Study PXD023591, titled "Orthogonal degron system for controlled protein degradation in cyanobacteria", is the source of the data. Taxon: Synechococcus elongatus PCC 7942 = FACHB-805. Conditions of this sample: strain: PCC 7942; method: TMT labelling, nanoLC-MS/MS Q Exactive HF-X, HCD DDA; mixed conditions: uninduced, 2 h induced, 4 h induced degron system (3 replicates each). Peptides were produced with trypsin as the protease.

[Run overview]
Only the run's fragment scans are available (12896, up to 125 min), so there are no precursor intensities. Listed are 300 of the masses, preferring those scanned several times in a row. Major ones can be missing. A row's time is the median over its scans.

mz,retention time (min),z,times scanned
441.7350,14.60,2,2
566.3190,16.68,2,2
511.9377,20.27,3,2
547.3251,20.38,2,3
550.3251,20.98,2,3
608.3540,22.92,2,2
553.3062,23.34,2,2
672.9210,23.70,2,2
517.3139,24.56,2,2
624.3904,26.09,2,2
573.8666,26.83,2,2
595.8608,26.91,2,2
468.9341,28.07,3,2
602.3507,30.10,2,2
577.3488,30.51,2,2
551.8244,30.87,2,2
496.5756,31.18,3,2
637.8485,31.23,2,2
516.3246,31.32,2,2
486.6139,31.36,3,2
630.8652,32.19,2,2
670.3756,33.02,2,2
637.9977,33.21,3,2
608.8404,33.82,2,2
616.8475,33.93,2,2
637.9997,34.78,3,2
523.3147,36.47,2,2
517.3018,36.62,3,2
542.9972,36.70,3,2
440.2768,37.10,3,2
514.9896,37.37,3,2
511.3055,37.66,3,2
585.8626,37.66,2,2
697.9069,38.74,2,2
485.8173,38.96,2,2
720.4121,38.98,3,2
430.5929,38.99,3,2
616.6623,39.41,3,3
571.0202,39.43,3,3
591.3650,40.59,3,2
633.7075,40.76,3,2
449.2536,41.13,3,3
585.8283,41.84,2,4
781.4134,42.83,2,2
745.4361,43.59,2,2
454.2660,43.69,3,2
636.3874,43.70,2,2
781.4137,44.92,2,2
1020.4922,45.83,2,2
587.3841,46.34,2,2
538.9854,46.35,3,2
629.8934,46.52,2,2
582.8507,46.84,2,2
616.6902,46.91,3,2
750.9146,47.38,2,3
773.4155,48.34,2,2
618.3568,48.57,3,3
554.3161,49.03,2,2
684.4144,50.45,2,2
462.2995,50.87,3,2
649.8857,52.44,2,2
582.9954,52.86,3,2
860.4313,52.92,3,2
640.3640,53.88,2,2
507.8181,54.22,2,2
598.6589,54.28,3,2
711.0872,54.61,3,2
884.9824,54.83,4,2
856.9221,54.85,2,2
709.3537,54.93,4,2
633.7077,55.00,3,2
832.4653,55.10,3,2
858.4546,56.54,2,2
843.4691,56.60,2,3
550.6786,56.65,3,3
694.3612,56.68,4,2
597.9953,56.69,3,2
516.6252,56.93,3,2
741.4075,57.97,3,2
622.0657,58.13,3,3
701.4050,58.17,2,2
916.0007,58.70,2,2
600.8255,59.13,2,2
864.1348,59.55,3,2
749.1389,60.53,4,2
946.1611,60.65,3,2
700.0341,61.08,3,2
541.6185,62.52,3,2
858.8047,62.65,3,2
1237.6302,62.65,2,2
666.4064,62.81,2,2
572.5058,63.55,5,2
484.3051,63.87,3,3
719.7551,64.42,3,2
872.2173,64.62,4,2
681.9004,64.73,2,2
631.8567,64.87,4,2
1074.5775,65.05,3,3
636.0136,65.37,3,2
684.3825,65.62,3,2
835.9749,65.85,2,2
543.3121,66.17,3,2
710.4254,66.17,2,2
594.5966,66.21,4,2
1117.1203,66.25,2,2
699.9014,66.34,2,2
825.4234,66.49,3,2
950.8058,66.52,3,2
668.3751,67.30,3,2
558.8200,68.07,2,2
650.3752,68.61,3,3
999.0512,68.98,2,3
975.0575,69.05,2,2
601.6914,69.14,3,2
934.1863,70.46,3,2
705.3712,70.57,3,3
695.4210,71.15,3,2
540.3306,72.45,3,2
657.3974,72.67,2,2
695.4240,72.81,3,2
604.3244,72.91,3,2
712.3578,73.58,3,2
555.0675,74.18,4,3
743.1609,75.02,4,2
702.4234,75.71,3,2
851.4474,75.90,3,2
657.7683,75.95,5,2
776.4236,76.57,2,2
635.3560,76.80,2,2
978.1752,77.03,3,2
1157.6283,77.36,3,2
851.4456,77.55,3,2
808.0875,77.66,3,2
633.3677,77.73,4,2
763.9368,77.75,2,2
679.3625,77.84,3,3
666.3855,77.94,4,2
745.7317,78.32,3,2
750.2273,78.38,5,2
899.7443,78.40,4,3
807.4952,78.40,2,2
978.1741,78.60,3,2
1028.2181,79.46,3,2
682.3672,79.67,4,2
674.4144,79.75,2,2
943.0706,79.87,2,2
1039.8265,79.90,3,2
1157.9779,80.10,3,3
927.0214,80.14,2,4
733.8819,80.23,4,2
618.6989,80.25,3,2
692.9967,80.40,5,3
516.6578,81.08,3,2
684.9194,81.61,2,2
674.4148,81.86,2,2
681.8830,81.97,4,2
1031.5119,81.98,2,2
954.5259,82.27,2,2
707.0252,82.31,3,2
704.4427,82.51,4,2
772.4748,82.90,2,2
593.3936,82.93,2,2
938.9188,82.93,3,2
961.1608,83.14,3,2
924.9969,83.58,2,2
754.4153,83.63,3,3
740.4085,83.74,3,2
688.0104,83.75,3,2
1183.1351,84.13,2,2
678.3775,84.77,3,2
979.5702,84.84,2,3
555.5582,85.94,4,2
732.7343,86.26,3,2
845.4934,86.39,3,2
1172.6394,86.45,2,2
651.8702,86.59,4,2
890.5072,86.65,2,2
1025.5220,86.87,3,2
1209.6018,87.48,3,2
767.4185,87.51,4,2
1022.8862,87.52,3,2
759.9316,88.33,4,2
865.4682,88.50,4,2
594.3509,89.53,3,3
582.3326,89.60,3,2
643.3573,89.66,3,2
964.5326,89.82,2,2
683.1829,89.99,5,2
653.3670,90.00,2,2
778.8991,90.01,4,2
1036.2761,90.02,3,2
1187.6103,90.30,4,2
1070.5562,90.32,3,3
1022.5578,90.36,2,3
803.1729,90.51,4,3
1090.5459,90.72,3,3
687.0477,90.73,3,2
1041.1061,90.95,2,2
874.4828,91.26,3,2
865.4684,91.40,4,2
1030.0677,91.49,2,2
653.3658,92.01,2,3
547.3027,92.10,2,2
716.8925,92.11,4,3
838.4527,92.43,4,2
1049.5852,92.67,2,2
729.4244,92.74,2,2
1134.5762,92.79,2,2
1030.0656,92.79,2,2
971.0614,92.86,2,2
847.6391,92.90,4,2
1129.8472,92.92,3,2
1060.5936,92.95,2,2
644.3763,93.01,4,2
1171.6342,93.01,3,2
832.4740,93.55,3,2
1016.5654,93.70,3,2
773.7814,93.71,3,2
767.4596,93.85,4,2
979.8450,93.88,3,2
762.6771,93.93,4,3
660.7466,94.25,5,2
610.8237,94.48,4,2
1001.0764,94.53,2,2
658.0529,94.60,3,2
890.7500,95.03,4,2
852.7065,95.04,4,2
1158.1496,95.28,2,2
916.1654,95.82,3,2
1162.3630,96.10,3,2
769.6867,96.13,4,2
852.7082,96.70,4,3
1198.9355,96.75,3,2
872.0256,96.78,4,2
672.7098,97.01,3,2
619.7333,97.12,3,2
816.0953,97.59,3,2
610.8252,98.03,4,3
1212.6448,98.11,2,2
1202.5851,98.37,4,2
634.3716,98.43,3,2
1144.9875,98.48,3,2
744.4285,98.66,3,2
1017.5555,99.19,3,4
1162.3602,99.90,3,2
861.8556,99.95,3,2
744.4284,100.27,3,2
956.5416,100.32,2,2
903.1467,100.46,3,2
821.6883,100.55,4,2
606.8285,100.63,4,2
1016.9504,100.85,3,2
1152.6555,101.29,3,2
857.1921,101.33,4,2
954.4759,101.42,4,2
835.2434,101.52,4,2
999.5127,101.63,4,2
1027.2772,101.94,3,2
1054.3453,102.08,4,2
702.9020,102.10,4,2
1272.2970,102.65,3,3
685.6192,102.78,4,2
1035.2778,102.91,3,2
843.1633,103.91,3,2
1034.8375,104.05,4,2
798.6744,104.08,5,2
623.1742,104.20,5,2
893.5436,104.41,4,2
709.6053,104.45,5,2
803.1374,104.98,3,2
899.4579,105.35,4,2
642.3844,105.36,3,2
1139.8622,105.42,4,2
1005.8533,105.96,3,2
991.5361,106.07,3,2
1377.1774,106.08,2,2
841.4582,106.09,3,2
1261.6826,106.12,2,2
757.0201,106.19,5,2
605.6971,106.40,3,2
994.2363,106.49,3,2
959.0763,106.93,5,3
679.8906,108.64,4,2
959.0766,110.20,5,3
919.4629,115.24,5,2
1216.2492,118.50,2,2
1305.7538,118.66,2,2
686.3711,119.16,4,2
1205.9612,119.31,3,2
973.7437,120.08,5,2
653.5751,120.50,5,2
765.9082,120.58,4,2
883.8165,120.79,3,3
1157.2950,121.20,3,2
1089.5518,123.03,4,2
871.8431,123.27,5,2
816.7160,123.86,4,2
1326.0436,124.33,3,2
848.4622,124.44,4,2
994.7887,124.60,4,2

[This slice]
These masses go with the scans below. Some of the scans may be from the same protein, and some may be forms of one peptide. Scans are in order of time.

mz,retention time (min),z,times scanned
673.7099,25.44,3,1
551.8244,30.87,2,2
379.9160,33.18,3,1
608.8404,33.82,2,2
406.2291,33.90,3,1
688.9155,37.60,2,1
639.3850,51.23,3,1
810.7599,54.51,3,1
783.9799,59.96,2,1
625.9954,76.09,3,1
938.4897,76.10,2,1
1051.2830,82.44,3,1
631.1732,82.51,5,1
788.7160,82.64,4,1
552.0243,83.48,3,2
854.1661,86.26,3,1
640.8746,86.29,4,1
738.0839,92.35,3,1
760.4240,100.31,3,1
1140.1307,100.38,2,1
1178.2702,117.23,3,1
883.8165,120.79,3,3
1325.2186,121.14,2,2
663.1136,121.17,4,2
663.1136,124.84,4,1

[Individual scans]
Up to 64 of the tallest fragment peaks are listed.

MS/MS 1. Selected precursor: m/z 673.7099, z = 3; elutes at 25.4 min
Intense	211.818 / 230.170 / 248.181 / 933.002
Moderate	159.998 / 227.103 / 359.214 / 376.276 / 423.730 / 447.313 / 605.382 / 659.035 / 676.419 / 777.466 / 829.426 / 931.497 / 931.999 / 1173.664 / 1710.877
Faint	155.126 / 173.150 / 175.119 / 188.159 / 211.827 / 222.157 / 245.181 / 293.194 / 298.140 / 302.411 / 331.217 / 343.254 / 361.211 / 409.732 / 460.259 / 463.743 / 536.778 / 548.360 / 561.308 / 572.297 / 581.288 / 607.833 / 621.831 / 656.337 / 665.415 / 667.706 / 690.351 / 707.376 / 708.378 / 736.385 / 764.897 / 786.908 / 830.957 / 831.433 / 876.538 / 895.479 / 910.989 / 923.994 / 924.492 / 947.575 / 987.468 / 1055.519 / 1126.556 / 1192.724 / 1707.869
Likeliest peptide: (+229.16)-ETTERPEAVTAGTAK(+229.16)
Confidence in the match: confident, 99%
Peaks accounted for: whole tag at 230.170 | PEA internal at 298.140 | a1 at 331.217 | b1 at 359.214 | y1 at 376.276 | b5^2 at 423.730 | y2 at 447.313 | b2 at 460.259 | b6-NH3^2 at 463.743 | b7^2 at 536.778 | y3 at 548.360 | b3 at 561.308 | b8^2 at 572.297 | y4 at 605.382 | b9^2 at 621.831 | prec-H2O^3 at 667.706 | y5 at 676.419 | b4 at 690.351 | b12^2 at 736.385 | y6 at 777.466 | b13^2 at 786.908 | b5-NH3 at 829.426 | y14^2 at 830.957 | y7 at 876.538 | y8 at 947.575 | b7-NH3 at 1055.519 | b8-NH3 at 1126.556 | y10 at 1173.664

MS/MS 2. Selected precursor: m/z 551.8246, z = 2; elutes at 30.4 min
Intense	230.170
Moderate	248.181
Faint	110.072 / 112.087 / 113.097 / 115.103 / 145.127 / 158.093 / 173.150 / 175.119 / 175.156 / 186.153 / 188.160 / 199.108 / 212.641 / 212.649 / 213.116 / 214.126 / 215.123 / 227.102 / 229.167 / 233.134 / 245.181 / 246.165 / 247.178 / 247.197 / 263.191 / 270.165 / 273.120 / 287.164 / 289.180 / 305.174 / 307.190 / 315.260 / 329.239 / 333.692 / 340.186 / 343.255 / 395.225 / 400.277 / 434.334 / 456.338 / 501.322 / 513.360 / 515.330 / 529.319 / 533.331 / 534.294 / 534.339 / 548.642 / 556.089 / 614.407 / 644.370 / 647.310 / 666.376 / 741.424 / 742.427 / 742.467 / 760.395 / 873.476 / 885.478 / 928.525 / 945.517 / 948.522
Likeliest peptide: (+229.16)-LIGTQADR
Confidence in the match: probable, 90%
Peaks accounted for: imm. R-NH3 at 112.087 | y1-NH3 at 158.093 | y1 at 175.119 | whole tag at 230.170 | y2-NH3 at 273.120 | a1 at 315.260 | b1 at 343.255 | b2 at 456.338 | b3 at 513.360 | b4 at 614.407 | y6 at 647.310 | b5 at 742.467 | y7 at 760.395 | b7 at 928.525
Apparently also in the isolation window: (+229.16)-VAEHTGSPEILGGR (3+, m/z 551.30): b2 at 400.277 | y5 at 515.330 | b3 at 529.319 | y6 at 644.370 | b4 at 666.376 | y7 at 741.424 | y9 at 885.478

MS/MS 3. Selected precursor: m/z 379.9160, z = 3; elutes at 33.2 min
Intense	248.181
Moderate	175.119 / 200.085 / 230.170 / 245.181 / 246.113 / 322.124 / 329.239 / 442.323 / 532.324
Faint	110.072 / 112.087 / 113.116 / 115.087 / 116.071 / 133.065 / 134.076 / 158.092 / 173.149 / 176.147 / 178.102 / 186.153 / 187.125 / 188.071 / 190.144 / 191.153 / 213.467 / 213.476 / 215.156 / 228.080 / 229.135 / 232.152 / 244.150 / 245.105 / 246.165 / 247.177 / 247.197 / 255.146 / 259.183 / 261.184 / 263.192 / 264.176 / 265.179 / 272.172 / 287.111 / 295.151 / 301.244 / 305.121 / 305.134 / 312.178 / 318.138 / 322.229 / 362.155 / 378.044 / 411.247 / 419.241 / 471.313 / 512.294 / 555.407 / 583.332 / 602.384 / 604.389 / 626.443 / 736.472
Likeliest peptide: (+229.16)-VLLATVHR
Confidence in the match: confident, 99%
Peaks accounted for: imm. H at 110.072 | imm. R-NH3 at 112.087 | y1-NH3 at 158.092 | y1 at 175.119 | whole tag at 230.170 | y2-NH3 at 295.151 | a1 at 301.244 | y2 at 312.178 | b1 at 329.239 | y3 at 411.247 | b2 at 442.323 | y4 at 512.294 | b3 at 555.407 | y5 at 583.332 | b4 at 626.443

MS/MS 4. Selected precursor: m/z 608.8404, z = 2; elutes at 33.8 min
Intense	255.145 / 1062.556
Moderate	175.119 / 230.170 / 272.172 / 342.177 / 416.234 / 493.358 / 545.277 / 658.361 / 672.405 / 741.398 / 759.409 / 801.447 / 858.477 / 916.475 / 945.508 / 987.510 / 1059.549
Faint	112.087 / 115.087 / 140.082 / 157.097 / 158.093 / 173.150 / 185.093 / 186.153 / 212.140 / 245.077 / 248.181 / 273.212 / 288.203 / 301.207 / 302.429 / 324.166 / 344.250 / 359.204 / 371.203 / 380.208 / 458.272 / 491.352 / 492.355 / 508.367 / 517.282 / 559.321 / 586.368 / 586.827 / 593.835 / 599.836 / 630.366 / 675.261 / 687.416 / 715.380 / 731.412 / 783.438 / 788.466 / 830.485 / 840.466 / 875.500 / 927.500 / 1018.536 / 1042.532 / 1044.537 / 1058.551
Likeliest peptide: (+229.16)-ADEITVSPR
Confidence in the match: confident, 99%
Peaks accounted for: imm. R-NH3 at 112.087 | SP-CO internal at 157.097 | y1-NH3 at 158.093 | y1 at 175.119 | SP internal at 185.093 | whole tag at 230.170 | DE internal at 245.077 | y2-NH3 at 255.145 | y2 at 272.172 | a1 at 273.212 | b1 at 301.207 | y3-NH3 at 342.177 | y3 at 359.204 | b2 at 416.234 | y4 at 458.272 | a3 at 517.282 | b3 at 545.277 | y5 at 559.321 | prec-H2O^2 at 599.836 | a4 at 630.366 | b4 at 658.361 | y6 at 672.405 | a5 at 731.412 | b5-H2O at 741.398 | b5 at 759.409 | y7-H2O at 783.438 | y7 at 801.447 | a6 at 830.485 | b6-H2O at 840.466 | b6 at 858.477 | y8 at 916.475 | b7-H2O at 927.500 | b7 at 945.508

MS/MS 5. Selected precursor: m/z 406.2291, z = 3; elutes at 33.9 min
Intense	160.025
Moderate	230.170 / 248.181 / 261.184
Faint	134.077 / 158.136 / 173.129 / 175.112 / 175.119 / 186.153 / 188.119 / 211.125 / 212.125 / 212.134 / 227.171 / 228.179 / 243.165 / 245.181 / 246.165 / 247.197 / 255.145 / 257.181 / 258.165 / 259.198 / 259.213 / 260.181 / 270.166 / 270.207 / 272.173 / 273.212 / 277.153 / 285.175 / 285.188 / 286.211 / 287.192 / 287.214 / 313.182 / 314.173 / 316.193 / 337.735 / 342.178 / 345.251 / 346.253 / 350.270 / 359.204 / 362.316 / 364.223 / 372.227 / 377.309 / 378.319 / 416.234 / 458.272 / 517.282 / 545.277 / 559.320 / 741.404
Same neutral mass as scan 4, in a different charge state and at about the same time. Shared peaks include that scan's b2, b3, y1, y2, y3, y4 and y5.
Likeliest peptide: (+229.16)-ADEITVSPR
Confidence in the match: probable, 90%
Peaks accounted for: y1 at 175.119 | whole tag at 230.170 | y2-NH3 at 255.145 | y2 at 272.173 | a1 at 273.212 | y3-NH3 at 342.178 | y3 at 359.204 | b2 at 416.234 | y4 at 458.272 | a3 at 517.282 | b3 at 545.277 | y5 at 559.320 | b5-H2O at 741.404

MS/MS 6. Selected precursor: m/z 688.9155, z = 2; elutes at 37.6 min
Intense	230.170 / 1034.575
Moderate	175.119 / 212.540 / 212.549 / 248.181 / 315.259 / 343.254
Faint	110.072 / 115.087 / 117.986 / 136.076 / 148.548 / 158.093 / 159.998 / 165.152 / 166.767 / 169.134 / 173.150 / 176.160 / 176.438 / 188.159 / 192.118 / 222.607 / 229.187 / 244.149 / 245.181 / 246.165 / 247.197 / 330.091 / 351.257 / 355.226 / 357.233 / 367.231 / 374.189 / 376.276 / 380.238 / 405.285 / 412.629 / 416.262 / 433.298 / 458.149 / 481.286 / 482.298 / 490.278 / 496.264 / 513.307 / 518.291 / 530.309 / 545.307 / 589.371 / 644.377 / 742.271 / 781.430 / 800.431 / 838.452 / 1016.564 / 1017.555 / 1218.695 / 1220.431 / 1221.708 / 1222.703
Likeliest peptide: (+229.16)-IPVGHVEAGLR
Confidence in the match: confident, 99%
Peaks accounted for: imm. H at 110.072 | y1-NH3 at 158.093 | y1 at 175.119 | whole tag at 230.170 | a1 at 315.259 | b1 at 343.254 | b5^2 at 367.231 | y4 at 416.262 | b7^2 at 481.286 | PVGHV internal at 490.278 | y5 at 545.307 | y6 at 644.377 | y7 at 781.430 | y8 at 838.452 | y10-H2O at 1016.564 | y10-NH3 at 1017.555 | y10 at 1034.575

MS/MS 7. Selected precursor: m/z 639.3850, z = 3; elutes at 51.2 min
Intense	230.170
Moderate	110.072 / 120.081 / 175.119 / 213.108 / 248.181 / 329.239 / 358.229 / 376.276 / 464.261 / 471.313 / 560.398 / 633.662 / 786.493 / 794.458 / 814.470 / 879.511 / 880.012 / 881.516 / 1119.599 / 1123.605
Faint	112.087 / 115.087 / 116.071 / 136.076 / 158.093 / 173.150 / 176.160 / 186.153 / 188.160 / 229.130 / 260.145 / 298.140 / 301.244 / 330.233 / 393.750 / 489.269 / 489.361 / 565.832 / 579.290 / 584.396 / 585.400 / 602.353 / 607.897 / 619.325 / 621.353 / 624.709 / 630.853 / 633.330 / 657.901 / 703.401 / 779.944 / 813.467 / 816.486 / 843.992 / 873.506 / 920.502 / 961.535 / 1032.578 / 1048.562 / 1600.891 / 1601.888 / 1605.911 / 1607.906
Likeliest peptide: (+229.16)-VC(+57.02)ITLGTRPEAIK(+229.16)
Confidence in the match: confident, 99%
Peaks accounted for: imm. R-NH3 at 112.087 | whole tag at 230.170 | PEA internal at 298.140 | a1 at 301.244 | b1 at 329.239 | y1 at 376.276 | y5^2 at 393.750 | b2 at 489.269 | y2 at 489.361 | y3 at 560.398 | b8^2 at 565.832 | b3 at 602.353 | y10^2 at 657.901 | b4 at 703.401 | y5 at 786.493 | y12^2 at 794.458 | b5 at 816.486 | b6 at 873.506
Apparently also in the isolation window: (+229.16)-QLINDFAAR (2+, m/z 638.86): y1 at 175.119 | y4 at 464.261 | b2 at 471.313 | y5 at 579.290 | b3 at 584.396 | b5 at 813.467

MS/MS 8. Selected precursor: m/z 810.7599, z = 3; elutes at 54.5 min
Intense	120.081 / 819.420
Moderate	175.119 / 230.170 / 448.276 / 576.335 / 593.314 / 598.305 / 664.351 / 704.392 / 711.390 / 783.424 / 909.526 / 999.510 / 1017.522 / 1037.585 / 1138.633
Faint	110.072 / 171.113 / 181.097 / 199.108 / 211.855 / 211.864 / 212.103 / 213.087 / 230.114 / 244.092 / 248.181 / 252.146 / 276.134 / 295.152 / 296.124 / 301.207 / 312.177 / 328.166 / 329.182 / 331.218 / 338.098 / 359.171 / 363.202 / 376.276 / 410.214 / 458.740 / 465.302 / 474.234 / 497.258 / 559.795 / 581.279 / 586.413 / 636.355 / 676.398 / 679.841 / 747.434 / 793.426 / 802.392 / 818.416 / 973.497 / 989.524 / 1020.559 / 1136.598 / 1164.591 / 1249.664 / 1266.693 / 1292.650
Likeliest peptide: (+229.16)-AFQQDPTFQTQVVLTGQHR
Confidence in the match: confident, 99%
Peaks accounted for: imm. H at 110.072 | imm. F at 120.081 | PT-CO internal at 171.113 | y1 at 175.119 | PT-H2O internal at 181.097 | PT internal at 199.108 | QT-H2O internal at 212.103 | DP internal at 213.087 | QT internal at 230.114 | whole tag at 230.170 | QD internal at 244.092 | FQ internal at 276.134 | y2-NH3 at 295.152 | b1 at 301.207 | y2 at 312.177 | TQV internal at 329.182 | b2 at 448.276 | PTFQ internal at 474.234 | y4 at 497.258 | b3 at 576.335 | y5-NH3 at 581.279 | y5 at 598.305 | a4 at 676.398 | b4 at 704.392 | y6 at 711.390 | y7-NH3 at 793.426 | b5-NH3 at 802.392 | b5 at 819.420 | y8 at 909.526 | a7 at 989.524 | b7-H2O at 999.510 | b7 at 1017.522 | y9-NH3 at 1020.559 | y9 at 1037.585 | a8 at 1136.598 | y10 at 1138.633 | b8 at 1164.591 | y11-NH3 at 1249.664 | y11 at 1266.693 | b9 at 1292.650

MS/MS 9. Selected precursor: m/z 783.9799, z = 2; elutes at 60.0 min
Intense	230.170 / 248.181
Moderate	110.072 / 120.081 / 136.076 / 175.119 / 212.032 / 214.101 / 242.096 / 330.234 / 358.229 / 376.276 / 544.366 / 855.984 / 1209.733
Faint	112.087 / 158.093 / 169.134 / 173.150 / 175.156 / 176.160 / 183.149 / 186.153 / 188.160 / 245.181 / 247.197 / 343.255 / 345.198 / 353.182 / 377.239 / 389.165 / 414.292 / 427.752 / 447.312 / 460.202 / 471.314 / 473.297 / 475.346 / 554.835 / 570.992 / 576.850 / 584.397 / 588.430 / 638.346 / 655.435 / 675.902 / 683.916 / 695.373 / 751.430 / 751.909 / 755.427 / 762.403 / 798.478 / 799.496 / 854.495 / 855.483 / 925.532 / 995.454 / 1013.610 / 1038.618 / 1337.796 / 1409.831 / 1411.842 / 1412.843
Likeliest peptide: (+229.16)-QPVGSGVAIILQR
Confidence in the match: confident, 99%
Peaks accounted for: imm. R-NH3 at 112.087 | y1-NH3 at 158.093 | y1 at 175.119 | whole tag at 230.170 | a1 at 330.234 | b1 at 358.229 | b6 at 755.427 | b7 at 854.495 | b8 at 925.532 | y10 at 1013.610 | b9 at 1038.618 | y12 at 1209.733

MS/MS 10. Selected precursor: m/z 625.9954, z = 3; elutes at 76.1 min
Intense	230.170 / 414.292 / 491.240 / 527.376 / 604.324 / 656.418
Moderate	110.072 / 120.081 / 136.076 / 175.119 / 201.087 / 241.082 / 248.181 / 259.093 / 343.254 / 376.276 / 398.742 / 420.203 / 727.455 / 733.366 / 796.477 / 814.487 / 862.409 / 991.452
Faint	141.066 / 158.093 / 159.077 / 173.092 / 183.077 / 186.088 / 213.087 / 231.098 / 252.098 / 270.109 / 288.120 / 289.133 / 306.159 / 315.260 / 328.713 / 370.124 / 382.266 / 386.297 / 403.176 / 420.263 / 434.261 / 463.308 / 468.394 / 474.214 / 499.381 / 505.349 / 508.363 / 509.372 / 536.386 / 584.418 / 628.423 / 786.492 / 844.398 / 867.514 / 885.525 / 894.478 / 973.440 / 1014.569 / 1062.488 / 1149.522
Likeliest peptide: (+229.16)-LALEASAEEELANMR
Confidence in the match: confident, 99%
Peaks accounted for: AS-H2O internal at 141.066 | y1-NH3 at 158.093 | AS internal at 159.077 | EA-CO internal at 173.092 | y1 at 175.119 | EA-H2O internal at 183.077 | AN internal at 186.088 | EA internal at 201.087 | whole tag at 230.170 | EE-CO internal at 231.098 | EE-H2O internal at 241.082 | EE internal at 259.093 | EAS-H2O internal at 270.109 | EAS internal at 288.120 | y2-NH3 at 289.133 | y2 at 306.159 | a1 at 315.260 | b1 at 343.254 | a2 at 386.297 | y3-NH3 at 403.176 | b2 at 414.292 | y3 at 420.203 | y4-NH3 at 474.214 | y4 at 491.240 | a3 at 499.381 | b3 at 527.376 | y5 at 604.324 | a4 at 628.423 | b4 at 656.418 | b5 at 727.455 | y6 at 733.366 | a6 at 786.492 | b6-H2O at 796.477 | b6 at 814.487 | y7-H2O at 844.398 | y7 at 862.409 | b7-H2O at 867.514 | b7 at 885.525 | y8-H2O at 973.440 | y8 at 991.452 | b8 at 1014.569 | y9 at 1062.488 | y10 at 1149.522

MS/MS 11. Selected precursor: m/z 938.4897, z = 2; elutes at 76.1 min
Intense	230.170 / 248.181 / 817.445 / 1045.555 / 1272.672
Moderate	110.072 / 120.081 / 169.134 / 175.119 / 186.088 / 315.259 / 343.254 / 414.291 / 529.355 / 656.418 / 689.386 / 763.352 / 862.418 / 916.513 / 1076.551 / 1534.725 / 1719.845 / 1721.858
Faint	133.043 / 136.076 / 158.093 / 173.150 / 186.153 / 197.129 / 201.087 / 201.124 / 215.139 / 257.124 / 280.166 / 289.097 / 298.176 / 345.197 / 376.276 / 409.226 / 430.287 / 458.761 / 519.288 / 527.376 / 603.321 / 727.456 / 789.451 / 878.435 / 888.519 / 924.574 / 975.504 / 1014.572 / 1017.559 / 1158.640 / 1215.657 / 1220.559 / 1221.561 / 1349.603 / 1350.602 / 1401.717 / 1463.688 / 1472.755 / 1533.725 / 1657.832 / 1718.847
The same neutral mass as scan 10, in a different charge state and at about the same time. Shared peaks include that scan's b1, b2, b3, b4, b5, b8 and y1.
Likeliest peptide: (+229.16)-LALEASAEEELANMR
Confidence in the match: confident, 99%
Peaks accounted for: y1-NH3 at 158.093 | y1 at 175.119 | whole tag at 230.170 | a1 at 315.259 | b1 at 343.254 | b2 at 414.291 | b3 at 527.376 | b4 at 656.418 | b5 at 727.456 | b8 at 1014.572 | y11 at 1220.559 | y11 13C at 1221.561 | y12 at 1349.603 | y12 13C at 1350.602 | y14 at 1533.725 | y14 13C at 1534.725
Apparently also in the isolation window: (+229.16)-LSVC(+57.02)QVEIGQAEPVTIVC(+57.02)GASNVR (3+, m/z 939.16): b2 at 430.287 | b3 at 529.355 | y6 at 603.321 | b4 at 689.386 | y7 at 763.352 | b5 at 817.445 | y8 at 862.418 | b6 at 916.513 | y9 at 975.504 | b7 at 1045.555 | y10 at 1076.551 | b8 at 1158.640 | b9 at 1215.657 | y12 at 1272.672 | y13 at 1401.717 | y14 at 1472.755 | y16 at 1657.832

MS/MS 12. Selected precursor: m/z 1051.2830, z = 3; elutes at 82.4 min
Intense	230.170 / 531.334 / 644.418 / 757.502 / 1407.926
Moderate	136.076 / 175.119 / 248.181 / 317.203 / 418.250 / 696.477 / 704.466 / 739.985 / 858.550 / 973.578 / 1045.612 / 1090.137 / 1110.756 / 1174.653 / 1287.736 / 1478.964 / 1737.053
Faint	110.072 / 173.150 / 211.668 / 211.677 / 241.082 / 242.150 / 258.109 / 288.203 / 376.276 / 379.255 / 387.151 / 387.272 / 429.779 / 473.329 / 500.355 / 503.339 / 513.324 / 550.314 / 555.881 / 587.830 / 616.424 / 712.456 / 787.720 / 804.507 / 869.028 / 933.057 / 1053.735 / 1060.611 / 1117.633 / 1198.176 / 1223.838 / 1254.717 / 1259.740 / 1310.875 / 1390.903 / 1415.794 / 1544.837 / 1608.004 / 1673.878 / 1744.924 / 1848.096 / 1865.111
Likeliest peptide: (+229.16)-STLLLTDSGGLQEEAPSLGK(+229.16)PVLVLR
Confidence in the match: confident, 99%
Peaks accounted for: y1 at 175.119 | whole tag at 230.170 | LQ internal at 242.150 | QE internal at 258.109 | y2 at 288.203 | b1 at 317.203 | QEE internal at 387.151 | y3 at 387.272 | b2 at 418.250 | y4 at 500.355 | a3 at 503.339 | b3-H2O at 513.324 | b3 at 531.334 | y8^2 at 555.881 | a4 at 616.424 | b4 at 644.418 | y6 at 696.477 | y11^2 at 704.466 | PSLGK(+229.16) internal at 712.456 | y12^2 at 739.985 | b5 at 757.502 | y13^2 at 804.507 | b6 at 858.550 | y14^2 at 869.028 | y15^2 at 933.057 | b7 at 973.578 | prec-NH3^3 at 1045.612 | y7 at 1053.735 | b8 at 1060.611 | y19^2 at 1090.137 | y8 at 1110.756 | b9 at 1117.633 | b10 at 1174.653 | y21^2 at 1198.176 | y9 at 1223.838 | y22^2 at 1254.717 | a11 at 1259.740 | b11 at 1287.736 | y10 at 1310.875 | y11-NH3 at 1390.903 | y11 at 1407.926 | b12 at 1415.794 | y12 at 1478.964 | b13 at 1544.837 | y13 at 1608.004 | b14 at 1673.878 | y14 at 1737.053 | b15 at 1744.924 | y15-NH3 at 1848.096 | y15 at 1865.111

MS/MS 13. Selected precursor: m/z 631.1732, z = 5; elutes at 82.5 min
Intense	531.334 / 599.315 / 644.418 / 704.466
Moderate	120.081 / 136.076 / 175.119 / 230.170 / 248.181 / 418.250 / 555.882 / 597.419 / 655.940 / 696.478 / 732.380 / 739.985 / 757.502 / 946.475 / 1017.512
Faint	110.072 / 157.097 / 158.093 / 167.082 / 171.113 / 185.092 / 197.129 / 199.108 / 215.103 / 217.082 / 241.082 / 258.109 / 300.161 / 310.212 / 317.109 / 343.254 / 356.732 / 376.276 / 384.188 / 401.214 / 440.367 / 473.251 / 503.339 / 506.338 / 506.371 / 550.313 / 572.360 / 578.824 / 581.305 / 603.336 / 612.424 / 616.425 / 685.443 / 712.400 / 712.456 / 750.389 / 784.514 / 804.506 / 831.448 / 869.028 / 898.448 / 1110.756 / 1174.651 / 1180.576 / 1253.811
Same neutral mass as scan 12, in a different charge state and at about the same time. Recurring here: scan 12's y1, y6, y8, y8^2, y11^2, y12^2, y13^2 and y14^2.
Likeliest peptide: (+229.16)-STLLLTDSGGLQEEAPSLGK(+229.16)PVLVLR
Confidence in the match: confident, 99%
Peaks accounted for: PS-CO internal at 157.097 | y1-NH3 at 158.093 | PS-H2O internal at 167.082 | GL internal at 171.113 | y1 at 175.119 | PS internal at 185.092 | PV internal at 197.129 | TD internal at 217.082 | whole tag at 230.170 | QE internal at 258.109 | PVL internal at 310.212 | DSGG internal at 317.109 | b2 at 418.250 | a3 at 503.339 | b3 at 531.334 | y8^2 at 555.882 | y9^2 at 612.424 | a4 at 616.425 | b4 at 644.418 | y10^2 at 655.940 | y6 at 696.478 | y11^2 at 704.466 | PSLGK(+229.16) internal at 712.456 | y12^2 at 739.985 | b5 at 757.502 | y13^2 at 804.506 | y14^2 at 869.028 | y8 at 1110.756 | b10 at 1174.651
Apparently also in the isolation window: (+229.16)-LMEEVDAYIPTPER (3+, m/z 631.33): y3 at 401.214 | y5 at 599.315 | b3 at 603.336 | y6 at 712.400 | b4 at 732.380 | b5 at 831.448 | b6 at 946.475 | b7 at 1017.512 | b8 at 1180.576

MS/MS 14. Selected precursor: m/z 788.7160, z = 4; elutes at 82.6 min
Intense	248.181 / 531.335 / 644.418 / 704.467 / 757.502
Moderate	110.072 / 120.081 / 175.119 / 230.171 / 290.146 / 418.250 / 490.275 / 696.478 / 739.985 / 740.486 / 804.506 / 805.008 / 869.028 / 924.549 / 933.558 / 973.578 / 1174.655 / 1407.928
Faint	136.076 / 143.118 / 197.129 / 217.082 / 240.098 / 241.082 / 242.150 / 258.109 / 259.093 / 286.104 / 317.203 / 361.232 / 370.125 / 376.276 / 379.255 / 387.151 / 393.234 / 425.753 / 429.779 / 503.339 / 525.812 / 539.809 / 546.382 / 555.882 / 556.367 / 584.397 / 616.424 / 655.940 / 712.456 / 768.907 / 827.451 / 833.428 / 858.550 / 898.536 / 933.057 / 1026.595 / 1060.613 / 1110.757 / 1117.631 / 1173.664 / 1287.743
The same neutral mass as scan 13, in a different charge state and at about the same time. Shared peaks include that scan's y6, y8, y8^2, y10^2, y11^2, y12^2, y13^2 and y14^2.
Likeliest peptide: (+229.16)-STLLLTDSGGLQEEAPSLGK(+229.16)PVLVLR
Confidence in the match: confident, 99%
Peaks accounted for: y1 at 175.119 | PV internal at 197.129 | TD internal at 217.082 | whole tag at 230.171 | QE-H2O internal at 240.098 | EE-H2O internal at 241.082 | LQ internal at 242.150 | QE internal at 258.109 | EE internal at 259.093 | b1 at 317.203 | QEE internal at 387.151 | b2 at 418.250 | a3 at 503.339 | b3 at 531.335 | y8^2 at 555.882 | a4 at 616.424 | b4 at 644.418 | y10^2 at 655.940 | y6 at 696.478 | y11^2 at 704.467 | PSLGK(+229.16) internal at 712.456 | y12^2 at 739.985 | y12^2 13C at 740.486 | b5 at 757.502 | y13^2 at 804.506 | y13^2 13C at 805.008 | b6 at 858.550 | y14^2 at 869.028 | y15-NH3^2 at 924.549 | y15^2 at 933.057 | y15^2 13C at 933.558 | b7 at 973.578 | b8 at 1060.613 | y8 at 1110.757 | b9 at 1117.631 | b10 at 1174.655 | b11 at 1287.743 | y11 at 1407.928

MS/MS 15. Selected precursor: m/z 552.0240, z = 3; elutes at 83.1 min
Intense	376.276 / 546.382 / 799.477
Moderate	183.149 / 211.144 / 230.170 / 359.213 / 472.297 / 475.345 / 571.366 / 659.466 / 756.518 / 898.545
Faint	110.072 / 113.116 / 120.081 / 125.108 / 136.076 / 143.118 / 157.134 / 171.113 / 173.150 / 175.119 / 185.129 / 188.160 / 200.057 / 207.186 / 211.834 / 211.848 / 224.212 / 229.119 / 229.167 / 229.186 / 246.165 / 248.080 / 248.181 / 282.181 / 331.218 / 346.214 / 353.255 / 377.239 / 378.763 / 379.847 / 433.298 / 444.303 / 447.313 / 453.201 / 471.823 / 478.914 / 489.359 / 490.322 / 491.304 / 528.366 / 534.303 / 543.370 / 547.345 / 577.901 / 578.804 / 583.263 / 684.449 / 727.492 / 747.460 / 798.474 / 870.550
Likeliest peptide: (+229.16)-EIVIDVPLAVK(+229.16)
Confidence in the match: confident, 99%
Peaks accounted for: AV-CO internal at 143.118 | LA-CO internal at 157.134 | AV internal at 171.113 | PL-CO internal at 183.149 | LA internal at 185.129 | PL internal at 211.144 | ID internal at 229.119 | whole tag at 230.170 | PLA internal at 282.181 | a1 at 331.218 | b1 at 359.213 | y1 at 376.276 | y5^2 at 378.763 | a2 at 444.303 | b2 at 472.297 | y2 at 475.345 | a3 at 543.370 | y3 at 546.382 | b3 at 571.366 | y4 at 659.466 | b4 at 684.449 | y5 at 756.518 | b5 at 799.477 | a6 at 870.550 | b6 at 898.545

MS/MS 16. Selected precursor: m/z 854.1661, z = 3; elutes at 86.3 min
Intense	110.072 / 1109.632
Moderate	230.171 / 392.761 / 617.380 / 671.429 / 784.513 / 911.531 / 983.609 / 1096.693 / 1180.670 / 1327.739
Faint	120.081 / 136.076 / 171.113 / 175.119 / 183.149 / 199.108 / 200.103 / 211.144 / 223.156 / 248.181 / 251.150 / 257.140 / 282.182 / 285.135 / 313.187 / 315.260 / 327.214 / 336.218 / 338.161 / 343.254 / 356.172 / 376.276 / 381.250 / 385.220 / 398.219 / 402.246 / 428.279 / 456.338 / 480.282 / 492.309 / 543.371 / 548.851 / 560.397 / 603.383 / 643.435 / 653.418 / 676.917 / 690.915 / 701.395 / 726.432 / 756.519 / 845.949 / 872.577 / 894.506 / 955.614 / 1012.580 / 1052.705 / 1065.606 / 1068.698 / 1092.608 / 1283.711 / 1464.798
Likeliest peptide: (+229.16)-LISQIAQLHFAPTPLAVENLR
Confidence in the match: confident, 99%
Peaks accounted for: imm. H at 110.072 | imm. F at 120.081 | AV internal at 171.113 | y1 at 175.119 | PL-CO internal at 183.149 | PT internal at 199.108 | AQ internal at 200.103 | PL internal at 211.144 | LH-CO internal at 223.156 | whole tag at 230.171 | LH internal at 251.150 | y4-H2O^2 at 257.140 | PLA internal at 282.182 | HF internal at 285.135 | QIA internal at 313.187 | a1 at 315.260 | b1 at 343.254 | HFA internal at 356.172 | PLAV internal at 381.250 | y3-NH3 at 385.220 | LHF internal at 398.219 | y3 at 402.246 | b2 at 456.338 | PTPLA internal at 480.282 | b3 at 543.371 | b9^2 at 617.380 | a4 at 643.435 | b4-H2O at 653.418 | b4 at 671.429 | b10^2 at 690.915 | y6 at 701.395 | b11^2 at 726.432 | a5 at 756.519 | b5 at 784.513 | y8-NH3 at 894.506 | y8 at 911.531 | a7 at 955.614 | b7 at 983.609 | y9 at 1012.580 | a8 at 1068.698 | y10-NH3 at 1092.608 | b8 at 1096.693 | y10 at 1109.632 | y11 at 1180.670 | y12 at 1327.739 | y13 at 1464.798

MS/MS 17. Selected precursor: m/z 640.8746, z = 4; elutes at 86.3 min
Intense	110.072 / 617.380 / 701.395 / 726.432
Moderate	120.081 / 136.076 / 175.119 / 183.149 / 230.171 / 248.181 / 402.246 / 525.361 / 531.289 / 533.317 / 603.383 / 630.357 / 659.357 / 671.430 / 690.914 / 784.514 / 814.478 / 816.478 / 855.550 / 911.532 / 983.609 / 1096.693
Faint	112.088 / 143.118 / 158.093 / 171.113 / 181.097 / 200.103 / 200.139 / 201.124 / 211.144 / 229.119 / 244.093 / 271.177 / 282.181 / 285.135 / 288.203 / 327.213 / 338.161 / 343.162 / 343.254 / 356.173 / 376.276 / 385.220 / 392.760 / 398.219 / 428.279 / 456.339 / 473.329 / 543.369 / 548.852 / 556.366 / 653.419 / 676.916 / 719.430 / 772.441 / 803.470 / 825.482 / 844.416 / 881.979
Same neutral mass as scan 16, in a different charge state and at about the same time. The peaks in common include scan 16's b8, b9^2, b10^2, b11^2, y1, y3, y6 and y8.
Likeliest peptide: (+229.16)-LISQIAQLHFAPTPLAVENLR
Confidence in the match: confident, 99%
Peaks accounted for: imm. H at 110.072 | imm. R-NH3 at 112.088 | imm. F at 120.081 | AV-CO internal at 143.118 | y1-NH3 at 158.093 | AV internal at 171.113 | y1 at 175.119 | PL-CO internal at 183.149 | AQ internal at 200.103 | IS internal at 201.124 | PL internal at 211.144 | VE internal at 229.119 | whole tag at 230.171 | EN internal at 244.093 | y2-NH3 at 271.177 | PLA internal at 282.181 | HF internal at 285.135 | y2 at 288.203 | VEN internal at 343.162 | b1 at 343.254 | HFA internal at 356.173 | y3-NH3 at 385.220 | LHF internal at 398.219 | y3 at 402.246 | b2 at 456.339 | b3-H2O at 525.361 | y4 at 531.289 | b3 at 543.369 | b9^2 at 617.380 | y5 at 630.357 | b4-H2O at 653.419 | b4 at 671.430 | b10^2 at 690.914 | y6 at 701.395 | b11^2 at 726.432 | b5 at 784.514 | y7 at 814.478 | b13-H2O^2 at 816.478 | b13^2 at 825.482 | b6 at 855.550 | y8 at 911.532 | b7 at 983.609 | b8 at 1096.693

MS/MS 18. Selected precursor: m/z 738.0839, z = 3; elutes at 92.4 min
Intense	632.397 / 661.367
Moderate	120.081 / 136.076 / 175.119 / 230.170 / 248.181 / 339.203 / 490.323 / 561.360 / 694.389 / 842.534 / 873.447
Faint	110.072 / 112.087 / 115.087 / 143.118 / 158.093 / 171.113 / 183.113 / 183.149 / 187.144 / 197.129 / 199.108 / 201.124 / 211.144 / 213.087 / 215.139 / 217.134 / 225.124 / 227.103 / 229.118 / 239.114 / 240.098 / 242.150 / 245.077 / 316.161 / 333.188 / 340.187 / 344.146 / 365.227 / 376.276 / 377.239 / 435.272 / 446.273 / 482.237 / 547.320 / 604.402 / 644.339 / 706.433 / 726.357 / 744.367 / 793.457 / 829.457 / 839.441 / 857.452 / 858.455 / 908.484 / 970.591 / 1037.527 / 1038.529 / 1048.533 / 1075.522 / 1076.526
Likeliest peptide: (+229.16)-FLAAPLQLQQPDPELFR
Confidence in the match: confident, 99%
Peaks accounted for: imm. R-NH3 at 112.087 | imm. F at 120.081 | y1-NH3 at 158.093 | y1 at 175.119 | PL-CO internal at 183.149 | PE-CO internal at 199.108 | PL internal at 211.144 | PD internal at 213.087 | PE internal at 227.103 | whole tag at 230.170 | LQ internal at 242.150 | PLQ internal at 339.203 | PEL internal at 340.187 | b1 at 377.239 | y3 at 435.272 | b2 at 490.323 | b3 at 561.360 | a4 at 604.402 | b4 at 632.397 | y5-NH3 at 644.339 | y5 at 661.367 | b6 at 842.534 | y7 at 873.447 | b7 at 970.591

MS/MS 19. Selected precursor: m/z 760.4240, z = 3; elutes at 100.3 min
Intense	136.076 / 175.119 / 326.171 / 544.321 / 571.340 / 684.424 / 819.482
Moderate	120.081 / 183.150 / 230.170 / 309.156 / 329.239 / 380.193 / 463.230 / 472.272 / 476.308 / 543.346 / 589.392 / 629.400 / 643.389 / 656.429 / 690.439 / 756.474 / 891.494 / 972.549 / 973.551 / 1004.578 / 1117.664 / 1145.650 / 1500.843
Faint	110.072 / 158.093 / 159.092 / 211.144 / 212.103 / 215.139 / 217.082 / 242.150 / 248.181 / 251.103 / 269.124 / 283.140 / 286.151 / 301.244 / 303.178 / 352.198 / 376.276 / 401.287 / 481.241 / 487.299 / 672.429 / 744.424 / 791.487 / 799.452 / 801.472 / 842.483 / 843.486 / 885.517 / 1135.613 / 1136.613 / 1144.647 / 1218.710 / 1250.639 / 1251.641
Likeliest peptide: (+229.16)-VFLTEPLDYSELVGAIQR
Confidence in the match: confident, 99%
Peaks accounted for: imm. F at 120.081 | imm. Y at 136.076 | y1-NH3 at 158.093 | y1 at 175.119 | whole tag at 230.170 | GAI internal at 242.150 | y2-NH3 at 286.151 | a1 at 301.244 | y2 at 303.178 | PLD internal at 326.171 | b1 at 329.239 | b2 at 476.308 | y4 at 487.299 | y5 at 544.321 | b3 at 589.392 | y6 at 643.389 | b4-H2O at 672.429 | b4 at 690.439 | y7 at 756.474 | a5 at 791.487 | b5-H2O at 801.472 | b5 at 819.482 | y8 at 885.517 | y9 at 972.549 | y9 13C at 973.551 | y10 at 1135.613 | y10 13C at 1136.613 | b8 at 1144.647 | b8 13C at 1145.650 | y11 at 1250.639 | y11 13C at 1251.641
Apparently also in the isolation window: (+229.16)-GAGGVIPPNATLIFDVELIR (3+, m/z 761.11): y3 at 401.287 | b4 at 472.272 | b5 at 571.340 | y5 at 629.400 | b6 at 684.424 | y6 at 744.424 | y7 at 891.494 | y8 at 1004.578 | y9 at 1117.664 | y10 at 1218.710 | y13 at 1500.843

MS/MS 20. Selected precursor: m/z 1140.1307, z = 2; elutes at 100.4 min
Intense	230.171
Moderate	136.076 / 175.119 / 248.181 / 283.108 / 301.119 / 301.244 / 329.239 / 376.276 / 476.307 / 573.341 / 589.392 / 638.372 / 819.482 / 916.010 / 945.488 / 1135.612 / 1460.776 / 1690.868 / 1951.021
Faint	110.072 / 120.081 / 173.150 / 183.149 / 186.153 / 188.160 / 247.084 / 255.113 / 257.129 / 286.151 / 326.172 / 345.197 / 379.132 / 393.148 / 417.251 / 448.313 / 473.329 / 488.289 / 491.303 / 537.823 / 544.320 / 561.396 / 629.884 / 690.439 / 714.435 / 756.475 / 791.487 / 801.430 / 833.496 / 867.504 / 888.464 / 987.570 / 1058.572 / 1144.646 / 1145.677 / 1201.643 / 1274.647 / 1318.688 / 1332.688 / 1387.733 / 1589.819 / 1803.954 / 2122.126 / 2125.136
Same neutral mass as scan 19, at another charge and at about the same time. Recurring here: scan 19's b3, b4, b5, b8, y1, y5, y7 and y10.
Likeliest peptide: (+229.16)-VFLTEPLDYSELVGAIQR
Confidence in the match: confident, 99%
Peaks accounted for: imm. F at 120.081 | imm. Y at 136.076 | y1 at 175.119 | whole tag at 230.171 | y2-NH3 at 286.151 | a1 at 301.244 | PLD internal at 326.172 | b1 at 329.239 | a2 at 448.313 | b2 at 476.307 | y5 at 544.320 | a3 at 561.396 | b3 at 589.392 | b4 at 690.439 | y7 at 756.475 | a5 at 791.487 | b5 at 819.482 | y8-H2O at 867.504 | y10 at 1135.612 | b8 at 1144.646 | y13 at 1460.776 | y14 at 1589.819 | y15 at 1690.868 | y16 at 1803.954 | y17 at 1951.021

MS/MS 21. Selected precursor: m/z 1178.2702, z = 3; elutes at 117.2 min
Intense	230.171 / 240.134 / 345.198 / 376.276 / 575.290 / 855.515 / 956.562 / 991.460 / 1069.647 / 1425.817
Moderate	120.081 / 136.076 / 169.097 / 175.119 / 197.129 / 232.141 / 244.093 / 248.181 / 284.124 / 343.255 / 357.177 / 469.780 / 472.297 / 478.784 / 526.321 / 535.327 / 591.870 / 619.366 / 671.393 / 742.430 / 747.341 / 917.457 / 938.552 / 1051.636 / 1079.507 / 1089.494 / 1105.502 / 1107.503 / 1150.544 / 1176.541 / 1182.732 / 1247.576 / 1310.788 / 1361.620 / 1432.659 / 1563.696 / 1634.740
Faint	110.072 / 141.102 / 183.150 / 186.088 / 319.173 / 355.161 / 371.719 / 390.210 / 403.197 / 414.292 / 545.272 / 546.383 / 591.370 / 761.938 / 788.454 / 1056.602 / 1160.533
Likeliest peptide: (+229.16)-IAQEALTLLQDPAAYAAMANAANPFGDGQASGR
Confidence in the match: confident, 99%
Peaks accounted for: imm. F at 120.081 | imm. Y at 136.076 | PA-CO internal at 141.102 | PA internal at 169.097 | y1 at 175.119 | AN internal at 186.088 | whole tag at 230.171 | y2 at 232.141 | PAA internal at 240.134 | QD internal at 244.093 | DPA internal at 284.124 | y3 at 319.173 | b1 at 343.255 | DPAA internal at 355.161 | LQD internal at 357.177 | y4 at 390.210 | PAAY internal at 403.197 | b2 at 414.292 | PAAYAA internal at 545.272 | y6 at 575.290 | b4 at 671.393 | b5 at 742.430 | y8 at 747.341 | b6 at 855.515 | b7-H2O at 938.552 | b7 at 956.562 | y10 at 991.460 | b8-H2O at 1051.636 | b8 at 1069.647 | y11 at 1105.502 | y12 at 1176.541 | b9 at 1182.732 | y13 at 1247.576 | b10 at 1310.788 | y14 at 1361.620 | b11 at 1425.817 | y15 at 1432.659 | y16 at 1563.696 | y17 at 1634.740

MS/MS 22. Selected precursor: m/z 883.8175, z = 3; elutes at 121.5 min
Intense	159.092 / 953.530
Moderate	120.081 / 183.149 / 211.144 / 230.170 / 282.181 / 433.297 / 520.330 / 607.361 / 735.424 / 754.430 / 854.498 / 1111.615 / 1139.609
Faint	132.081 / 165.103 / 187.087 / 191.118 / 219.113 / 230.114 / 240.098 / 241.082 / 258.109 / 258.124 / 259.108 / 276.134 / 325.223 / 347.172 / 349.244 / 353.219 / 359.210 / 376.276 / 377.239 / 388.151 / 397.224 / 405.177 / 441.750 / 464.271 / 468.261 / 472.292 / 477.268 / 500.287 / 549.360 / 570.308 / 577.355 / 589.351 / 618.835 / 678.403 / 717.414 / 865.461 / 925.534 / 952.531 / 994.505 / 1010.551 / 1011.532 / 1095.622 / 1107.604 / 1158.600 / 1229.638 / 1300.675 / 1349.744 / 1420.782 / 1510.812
Likeliest peptide: (+229.16)-FSLTGFAWPLAAFQEFSSGK(+229.16)
Confidence in the match: probable, 90%
Peaks accounted for: imm. F at 120.081 | imm. W at 159.092 | PL-CO internal at 183.149 | FA-CO internal at 191.118 | PL internal at 211.144 | FA internal at 219.113 | QE-CO internal at 230.114 | whole tag at 230.170 | QE-H2O internal at 240.098 | QE internal at 258.109 | AW internal at 258.124 | FQ internal at 276.134 | PLA internal at 282.181 | AFQ internal at 347.172 | a1 at 349.244 | PLAA internal at 353.219 | y1 at 376.276 | b1 at 377.239 | WPL internal at 397.224 | FQE internal at 405.177 | y2 at 433.297 | b2 at 464.271 | AWPL internal at 468.261 | PLAAF internal at 500.287 | y3 at 520.330 | a3 at 549.360 | b3 at 577.355 | y4-H2O at 589.351 | y4 at 607.361 | b4 at 678.403 | b5-H2O at 717.414 | b5 at 735.424 | y5 at 754.430 | y6-H2O at 865.461 | a7 at 925.534 | b7 at 953.530 | y7-NH3 at 994.505 | y7 at 1011.532 | a8 at 1111.615 | b8 at 1139.609 | y8 at 1158.600 | y9 at 1229.638 | y10 at 1300.675 | b10 at 1349.744 | b11 at 1420.782 | y12 at 1510.812

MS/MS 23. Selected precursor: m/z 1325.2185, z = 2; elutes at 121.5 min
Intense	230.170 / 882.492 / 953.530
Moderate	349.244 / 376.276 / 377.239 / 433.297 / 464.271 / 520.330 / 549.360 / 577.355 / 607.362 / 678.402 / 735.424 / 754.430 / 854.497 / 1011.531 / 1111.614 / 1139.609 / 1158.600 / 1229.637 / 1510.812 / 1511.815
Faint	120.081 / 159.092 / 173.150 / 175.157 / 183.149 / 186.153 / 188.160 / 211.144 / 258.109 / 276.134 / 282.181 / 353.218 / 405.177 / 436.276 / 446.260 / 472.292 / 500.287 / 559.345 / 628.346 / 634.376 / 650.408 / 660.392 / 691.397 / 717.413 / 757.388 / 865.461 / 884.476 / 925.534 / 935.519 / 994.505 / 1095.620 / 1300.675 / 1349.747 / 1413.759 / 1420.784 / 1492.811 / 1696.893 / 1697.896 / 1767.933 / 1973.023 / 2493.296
The same neutral mass as scan 22, in a different charge state and at about the same time. Shared peaks include scan 22's y3, y4, y5, y7, y8, y9, y10 and y12.
Likeliest peptide: (+229.16)-FSLTGFAWPLAAFQEFSSGK(+229.16)
Confidence in the match: confident, 99%
Peaks accounted for: imm. F at 120.081 | imm. W at 159.092 | PL-CO internal at 183.149 | PL internal at 211.144 | whole tag at 230.170 | QE internal at 258.109 | FQ internal at 276.134 | PLA internal at 282.181 | a1 at 349.244 | PLAA internal at 353.218 | y1 at 376.276 | b1 at 377.239 | FQE internal at 405.177 | y2 at 433.297 | a2 at 436.276 | b2-H2O at 446.260 | b2 at 464.271 | PLAAF internal at 500.287 | y3 at 520.330 | a3 at 549.360 | b3-H2O at 559.345 | b3 at 577.355 | y4 at 607.362 | PLAAFQ internal at 628.346 | a4 at 650.408 | b4-H2O at 660.392 | b4 at 678.402 | b5-H2O at 717.413 | b5 at 735.424 | y5 at 754.430 | a6 at 854.497 | y6-H2O at 865.461 | b6 at 882.492 | y14^2 at 884.476 | a7 at 925.534 | b7-H2O at 935.519 | b7 at 953.530 | y7-NH3 at 994.505 | y7 at 1011.531 | a8 at 1111.614 | b8 at 1139.609 | y8 at 1158.600 | y9 at 1229.637 | y10 at 1300.675 | b10 at 1349.747 | y11 at 1413.759 | b11 at 1420.784 | y12-H2O at 1492.811 | y12 at 1510.812 | y12 13C at 1511.815 | y13 at 1696.893 | y13 13C at 1697.896 | y14 at 1767.933

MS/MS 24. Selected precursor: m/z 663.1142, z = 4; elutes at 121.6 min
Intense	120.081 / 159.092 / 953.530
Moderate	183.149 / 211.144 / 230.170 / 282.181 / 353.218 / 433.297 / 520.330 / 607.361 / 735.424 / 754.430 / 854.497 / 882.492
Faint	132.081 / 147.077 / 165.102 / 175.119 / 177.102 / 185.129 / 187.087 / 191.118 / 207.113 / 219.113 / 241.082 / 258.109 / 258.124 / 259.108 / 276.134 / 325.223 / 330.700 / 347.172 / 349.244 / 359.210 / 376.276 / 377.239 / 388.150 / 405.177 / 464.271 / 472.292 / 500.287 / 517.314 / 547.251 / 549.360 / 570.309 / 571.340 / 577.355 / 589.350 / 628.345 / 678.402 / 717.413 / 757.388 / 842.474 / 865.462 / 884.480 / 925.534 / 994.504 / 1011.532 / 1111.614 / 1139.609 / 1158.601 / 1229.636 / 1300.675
Same neutral mass as scan 22, in a different charge state and at about the same time. Shared peaks include that scan's y2, y3, y4, y5, y7, y8, y9 and y10.
Likeliest peptide: (+229.16)-FSLTGFAWPLAAFQEFSSGK(+229.16)
Confidence in the match: probable, 90%
Peaks accounted for: imm. F at 120.081 | imm. W at 159.092 | PL-CO internal at 183.149 | LA internal at 185.129 | FA-CO internal at 191.118 | PL internal at 211.144 | FA internal at 219.113 | whole tag at 230.170 | QE internal at 258.109 | AW internal at 258.124 | FQ internal at 276.134 | PLA internal at 282.181 | AFQ internal at 347.172 | a1 at 349.244 | PLAA internal at 353.218 | y1 at 376.276 | b1 at 377.239 | FQE internal at 405.177 | y2 at 433.297 | b2 at 464.271 | PLAAF internal at 500.287 | y3 at 520.330 | a3 at 549.360 | b3 at 577.355 | y4-H2O at 589.350 | y4 at 607.361 | PLAAFQ internal at 628.345 | b4 at 678.402 | b5-H2O at 717.413 | b5 at 735.424 | y5 at 754.430 | a6 at 854.497 | y6-H2O at 865.462 | b6 at 882.492 | a7 at 925.534 | b7 at 953.530 | y7-NH3 at 994.504 | y7 at 1011.532 | a8 at 1111.614 | b8 at 1139.609 | y8 at 1158.601 | y9 at 1229.636 | y10 at 1300.675

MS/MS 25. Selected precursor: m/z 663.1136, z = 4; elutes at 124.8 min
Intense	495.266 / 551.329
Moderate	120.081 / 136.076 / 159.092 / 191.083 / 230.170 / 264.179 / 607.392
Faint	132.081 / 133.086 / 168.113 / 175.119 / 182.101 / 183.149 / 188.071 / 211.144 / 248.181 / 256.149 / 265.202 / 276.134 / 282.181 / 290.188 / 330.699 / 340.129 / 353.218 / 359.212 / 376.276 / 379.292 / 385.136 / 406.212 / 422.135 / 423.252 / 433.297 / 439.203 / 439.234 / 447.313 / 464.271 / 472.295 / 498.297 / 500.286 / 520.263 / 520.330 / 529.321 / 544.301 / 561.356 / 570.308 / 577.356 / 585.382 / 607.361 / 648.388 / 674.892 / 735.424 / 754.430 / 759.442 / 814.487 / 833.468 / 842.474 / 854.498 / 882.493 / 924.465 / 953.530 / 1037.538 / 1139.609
The same precursor as scan 24, but 3 min later. Recurring here: scan 24's b6, b7, b8, y1, y2, y3, y4 and y5.
Likeliest peptide: (+229.16)-FSLTGFAWPLAAFQEFSSGK(+229.16)
Confidence in the match: confident, 99%
Peaks accounted for: imm. F at 120.081 | imm. W at 159.092 | whole tag at 230.170 | GFA internal at 276.134 | PLA internal at 282.181 | PLAA internal at 353.218 | y1 at 376.276 | y2 at 433.297 | b2 at 464.271 | PLAAF internal at 500.286 | y3 at 520.330 | b3 at 577.356 | y4 at 607.361 | b5 at 735.424 | y5 at 754.430 | a6 at 854.498 | b6 at 882.493 | b7 at 953.530 | b8 at 1139.609

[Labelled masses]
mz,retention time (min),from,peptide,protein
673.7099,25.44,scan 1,(+229.16)-ETTERPEAVTAGTAK(+229.16),UDP-N-acetylglucosamine 2-epimerase (non-hydrolyzing) (Q31QT5)
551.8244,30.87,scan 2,(+229.16)-LIGTQADR,UDP-N-acetylglucosamine 2-epimerase (non-hydrolyzing) (Q31QT5)
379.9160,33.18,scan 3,(+229.16)-VLLATVHR,UDP-N-acetylglucosamine 2-epimerase (non-hydrolyzing) (Q31QT5)
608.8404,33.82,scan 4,(+229.16)-ADEITVSPR,psaF
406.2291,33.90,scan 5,(+229.16)-ADEITVSPR,psaF
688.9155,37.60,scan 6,(+229.16)-IPVGHVEAGLR,UDP-N-acetylglucosamine 2-epimerase (non-hydrolyzing) (Q31QT5)
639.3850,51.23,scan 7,(+229.16)-VC(+57.02)ITLGTRPEAIK(+229.16),UDP-N-acetylglucosamine 2-epimerase (non-hydrolyzing) (Q31QT5)
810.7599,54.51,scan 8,(+229.16)-AFQQDPTFQTQVVLTGQHR,UDP-N-acetylglucosamine 2-epimerase (non-hydrolyzing) (Q31QT5)
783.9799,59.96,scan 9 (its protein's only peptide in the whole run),(+229.16)-QPVGSGVAIILQR,Uncharacterized protein (Q31QL6) (rests on one peptide)
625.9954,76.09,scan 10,(+229.16)-LALEASAEEELANMR,Biopolymer transport ExbB like protein (Q31KG0)
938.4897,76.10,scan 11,(+229.16)-LALEASAEEELANMR,Biopolymer transport ExbB like protein (Q31KG0)
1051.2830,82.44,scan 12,(+229.16)-STLLLTDSGGLQEEAPSLGK(+229.16)PVLVLR,UDP-N-acetylglucosamine 2-epimerase (non-hydrolyzing) (Q31QT5)
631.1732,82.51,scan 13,(+229.16)-STLLLTDSGGLQEEAPSLGK(+229.16)PVLVLR,UDP-N-acetylglucosamine 2-epimerase (non-hydrolyzing) (Q31QT5)
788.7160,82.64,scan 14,(+229.16)-STLLLTDSGGLQEEAPSLGK(+229.16)PVLVLR,UDP-N-acetylglucosamine 2-epimerase (non-hydrolyzing) (Q31QT5)
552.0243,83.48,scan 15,(+229.16)-EIVIDVPLAVK(+229.16),psaF
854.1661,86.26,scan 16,(+229.16)-LISQIAQLHFAPTPLAVENLR,UDP-N-acetylglucosamine 2-epimerase (non-hydrolyzing) (Q31QT5)
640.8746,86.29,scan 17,(+229.16)-LISQIAQLHFAPTPLAVENLR,UDP-N-acetylglucosamine 2-epimerase (non-hydrolyzing) (Q31QT5)
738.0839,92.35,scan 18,(+229.16)-FLAAPLQLQQPDPELFR,Biopolymer transport ExbB like protein (Q31KG0)
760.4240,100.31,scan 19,(+229.16)-VFLTEPLDYSELVGAIQR,UDP-N-acetylglucosamine 2-epimerase (non-hydrolyzing) (Q31QT5)
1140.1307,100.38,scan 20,(+229.16)-VFLTEPLDYSELVGAIQR,UDP-N-acetylglucosamine 2-epimerase (non-hydrolyzing) (Q31QT5)
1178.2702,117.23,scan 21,(+229.16)-IAQEALTLLQDPAAYAAMANAANPFGDGQASGR,UDP-N-acetylglucosamine 2-epimerase (non-hydrolyzing) (Q31QT5)
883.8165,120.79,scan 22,(+229.16)-FSLTGFAWPLAAFQEFSSGK(+229.16),psaF
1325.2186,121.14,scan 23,(+229.16)-FSLTGFAWPLAAFQEFSSGK(+229.16),psaF
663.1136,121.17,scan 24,(+229.16)-FSLTGFAWPLAAFQEFSSGK(+229.16),psaF
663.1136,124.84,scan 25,(+229.16)-FSLTGFAWPLAAFQEFSSGK(+229.16),psaF

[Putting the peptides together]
- Scans 1, 2, 3, 6, 7, 8, 12, 13, 14, 16, 17, 19, 20 and 21: 10 peptides of UDP-N-acetylglucosamine 2-epimerase (non-hydrolyzing) (Synpcc7942_0552, Q31QT5). These scans cover residues 8-20, 27-45, 116-126, 142-162, 203-210 and 261-360 of its 372 residues.
- Scans 4, 5, 15, 22, 23, 24 and 25: 3 peptides of Photosystem I reaction center subunit III (psaF, P31083). These scans cover residues 116-146 and 151-159 of its 159 residues.
- Scans 10, 11 and 18: 2 peptides of Biopolymer transport ExbB like protein (Synpcc7942_2429, Q31KG0). These scans cover residues 75-106 of its 216 residues.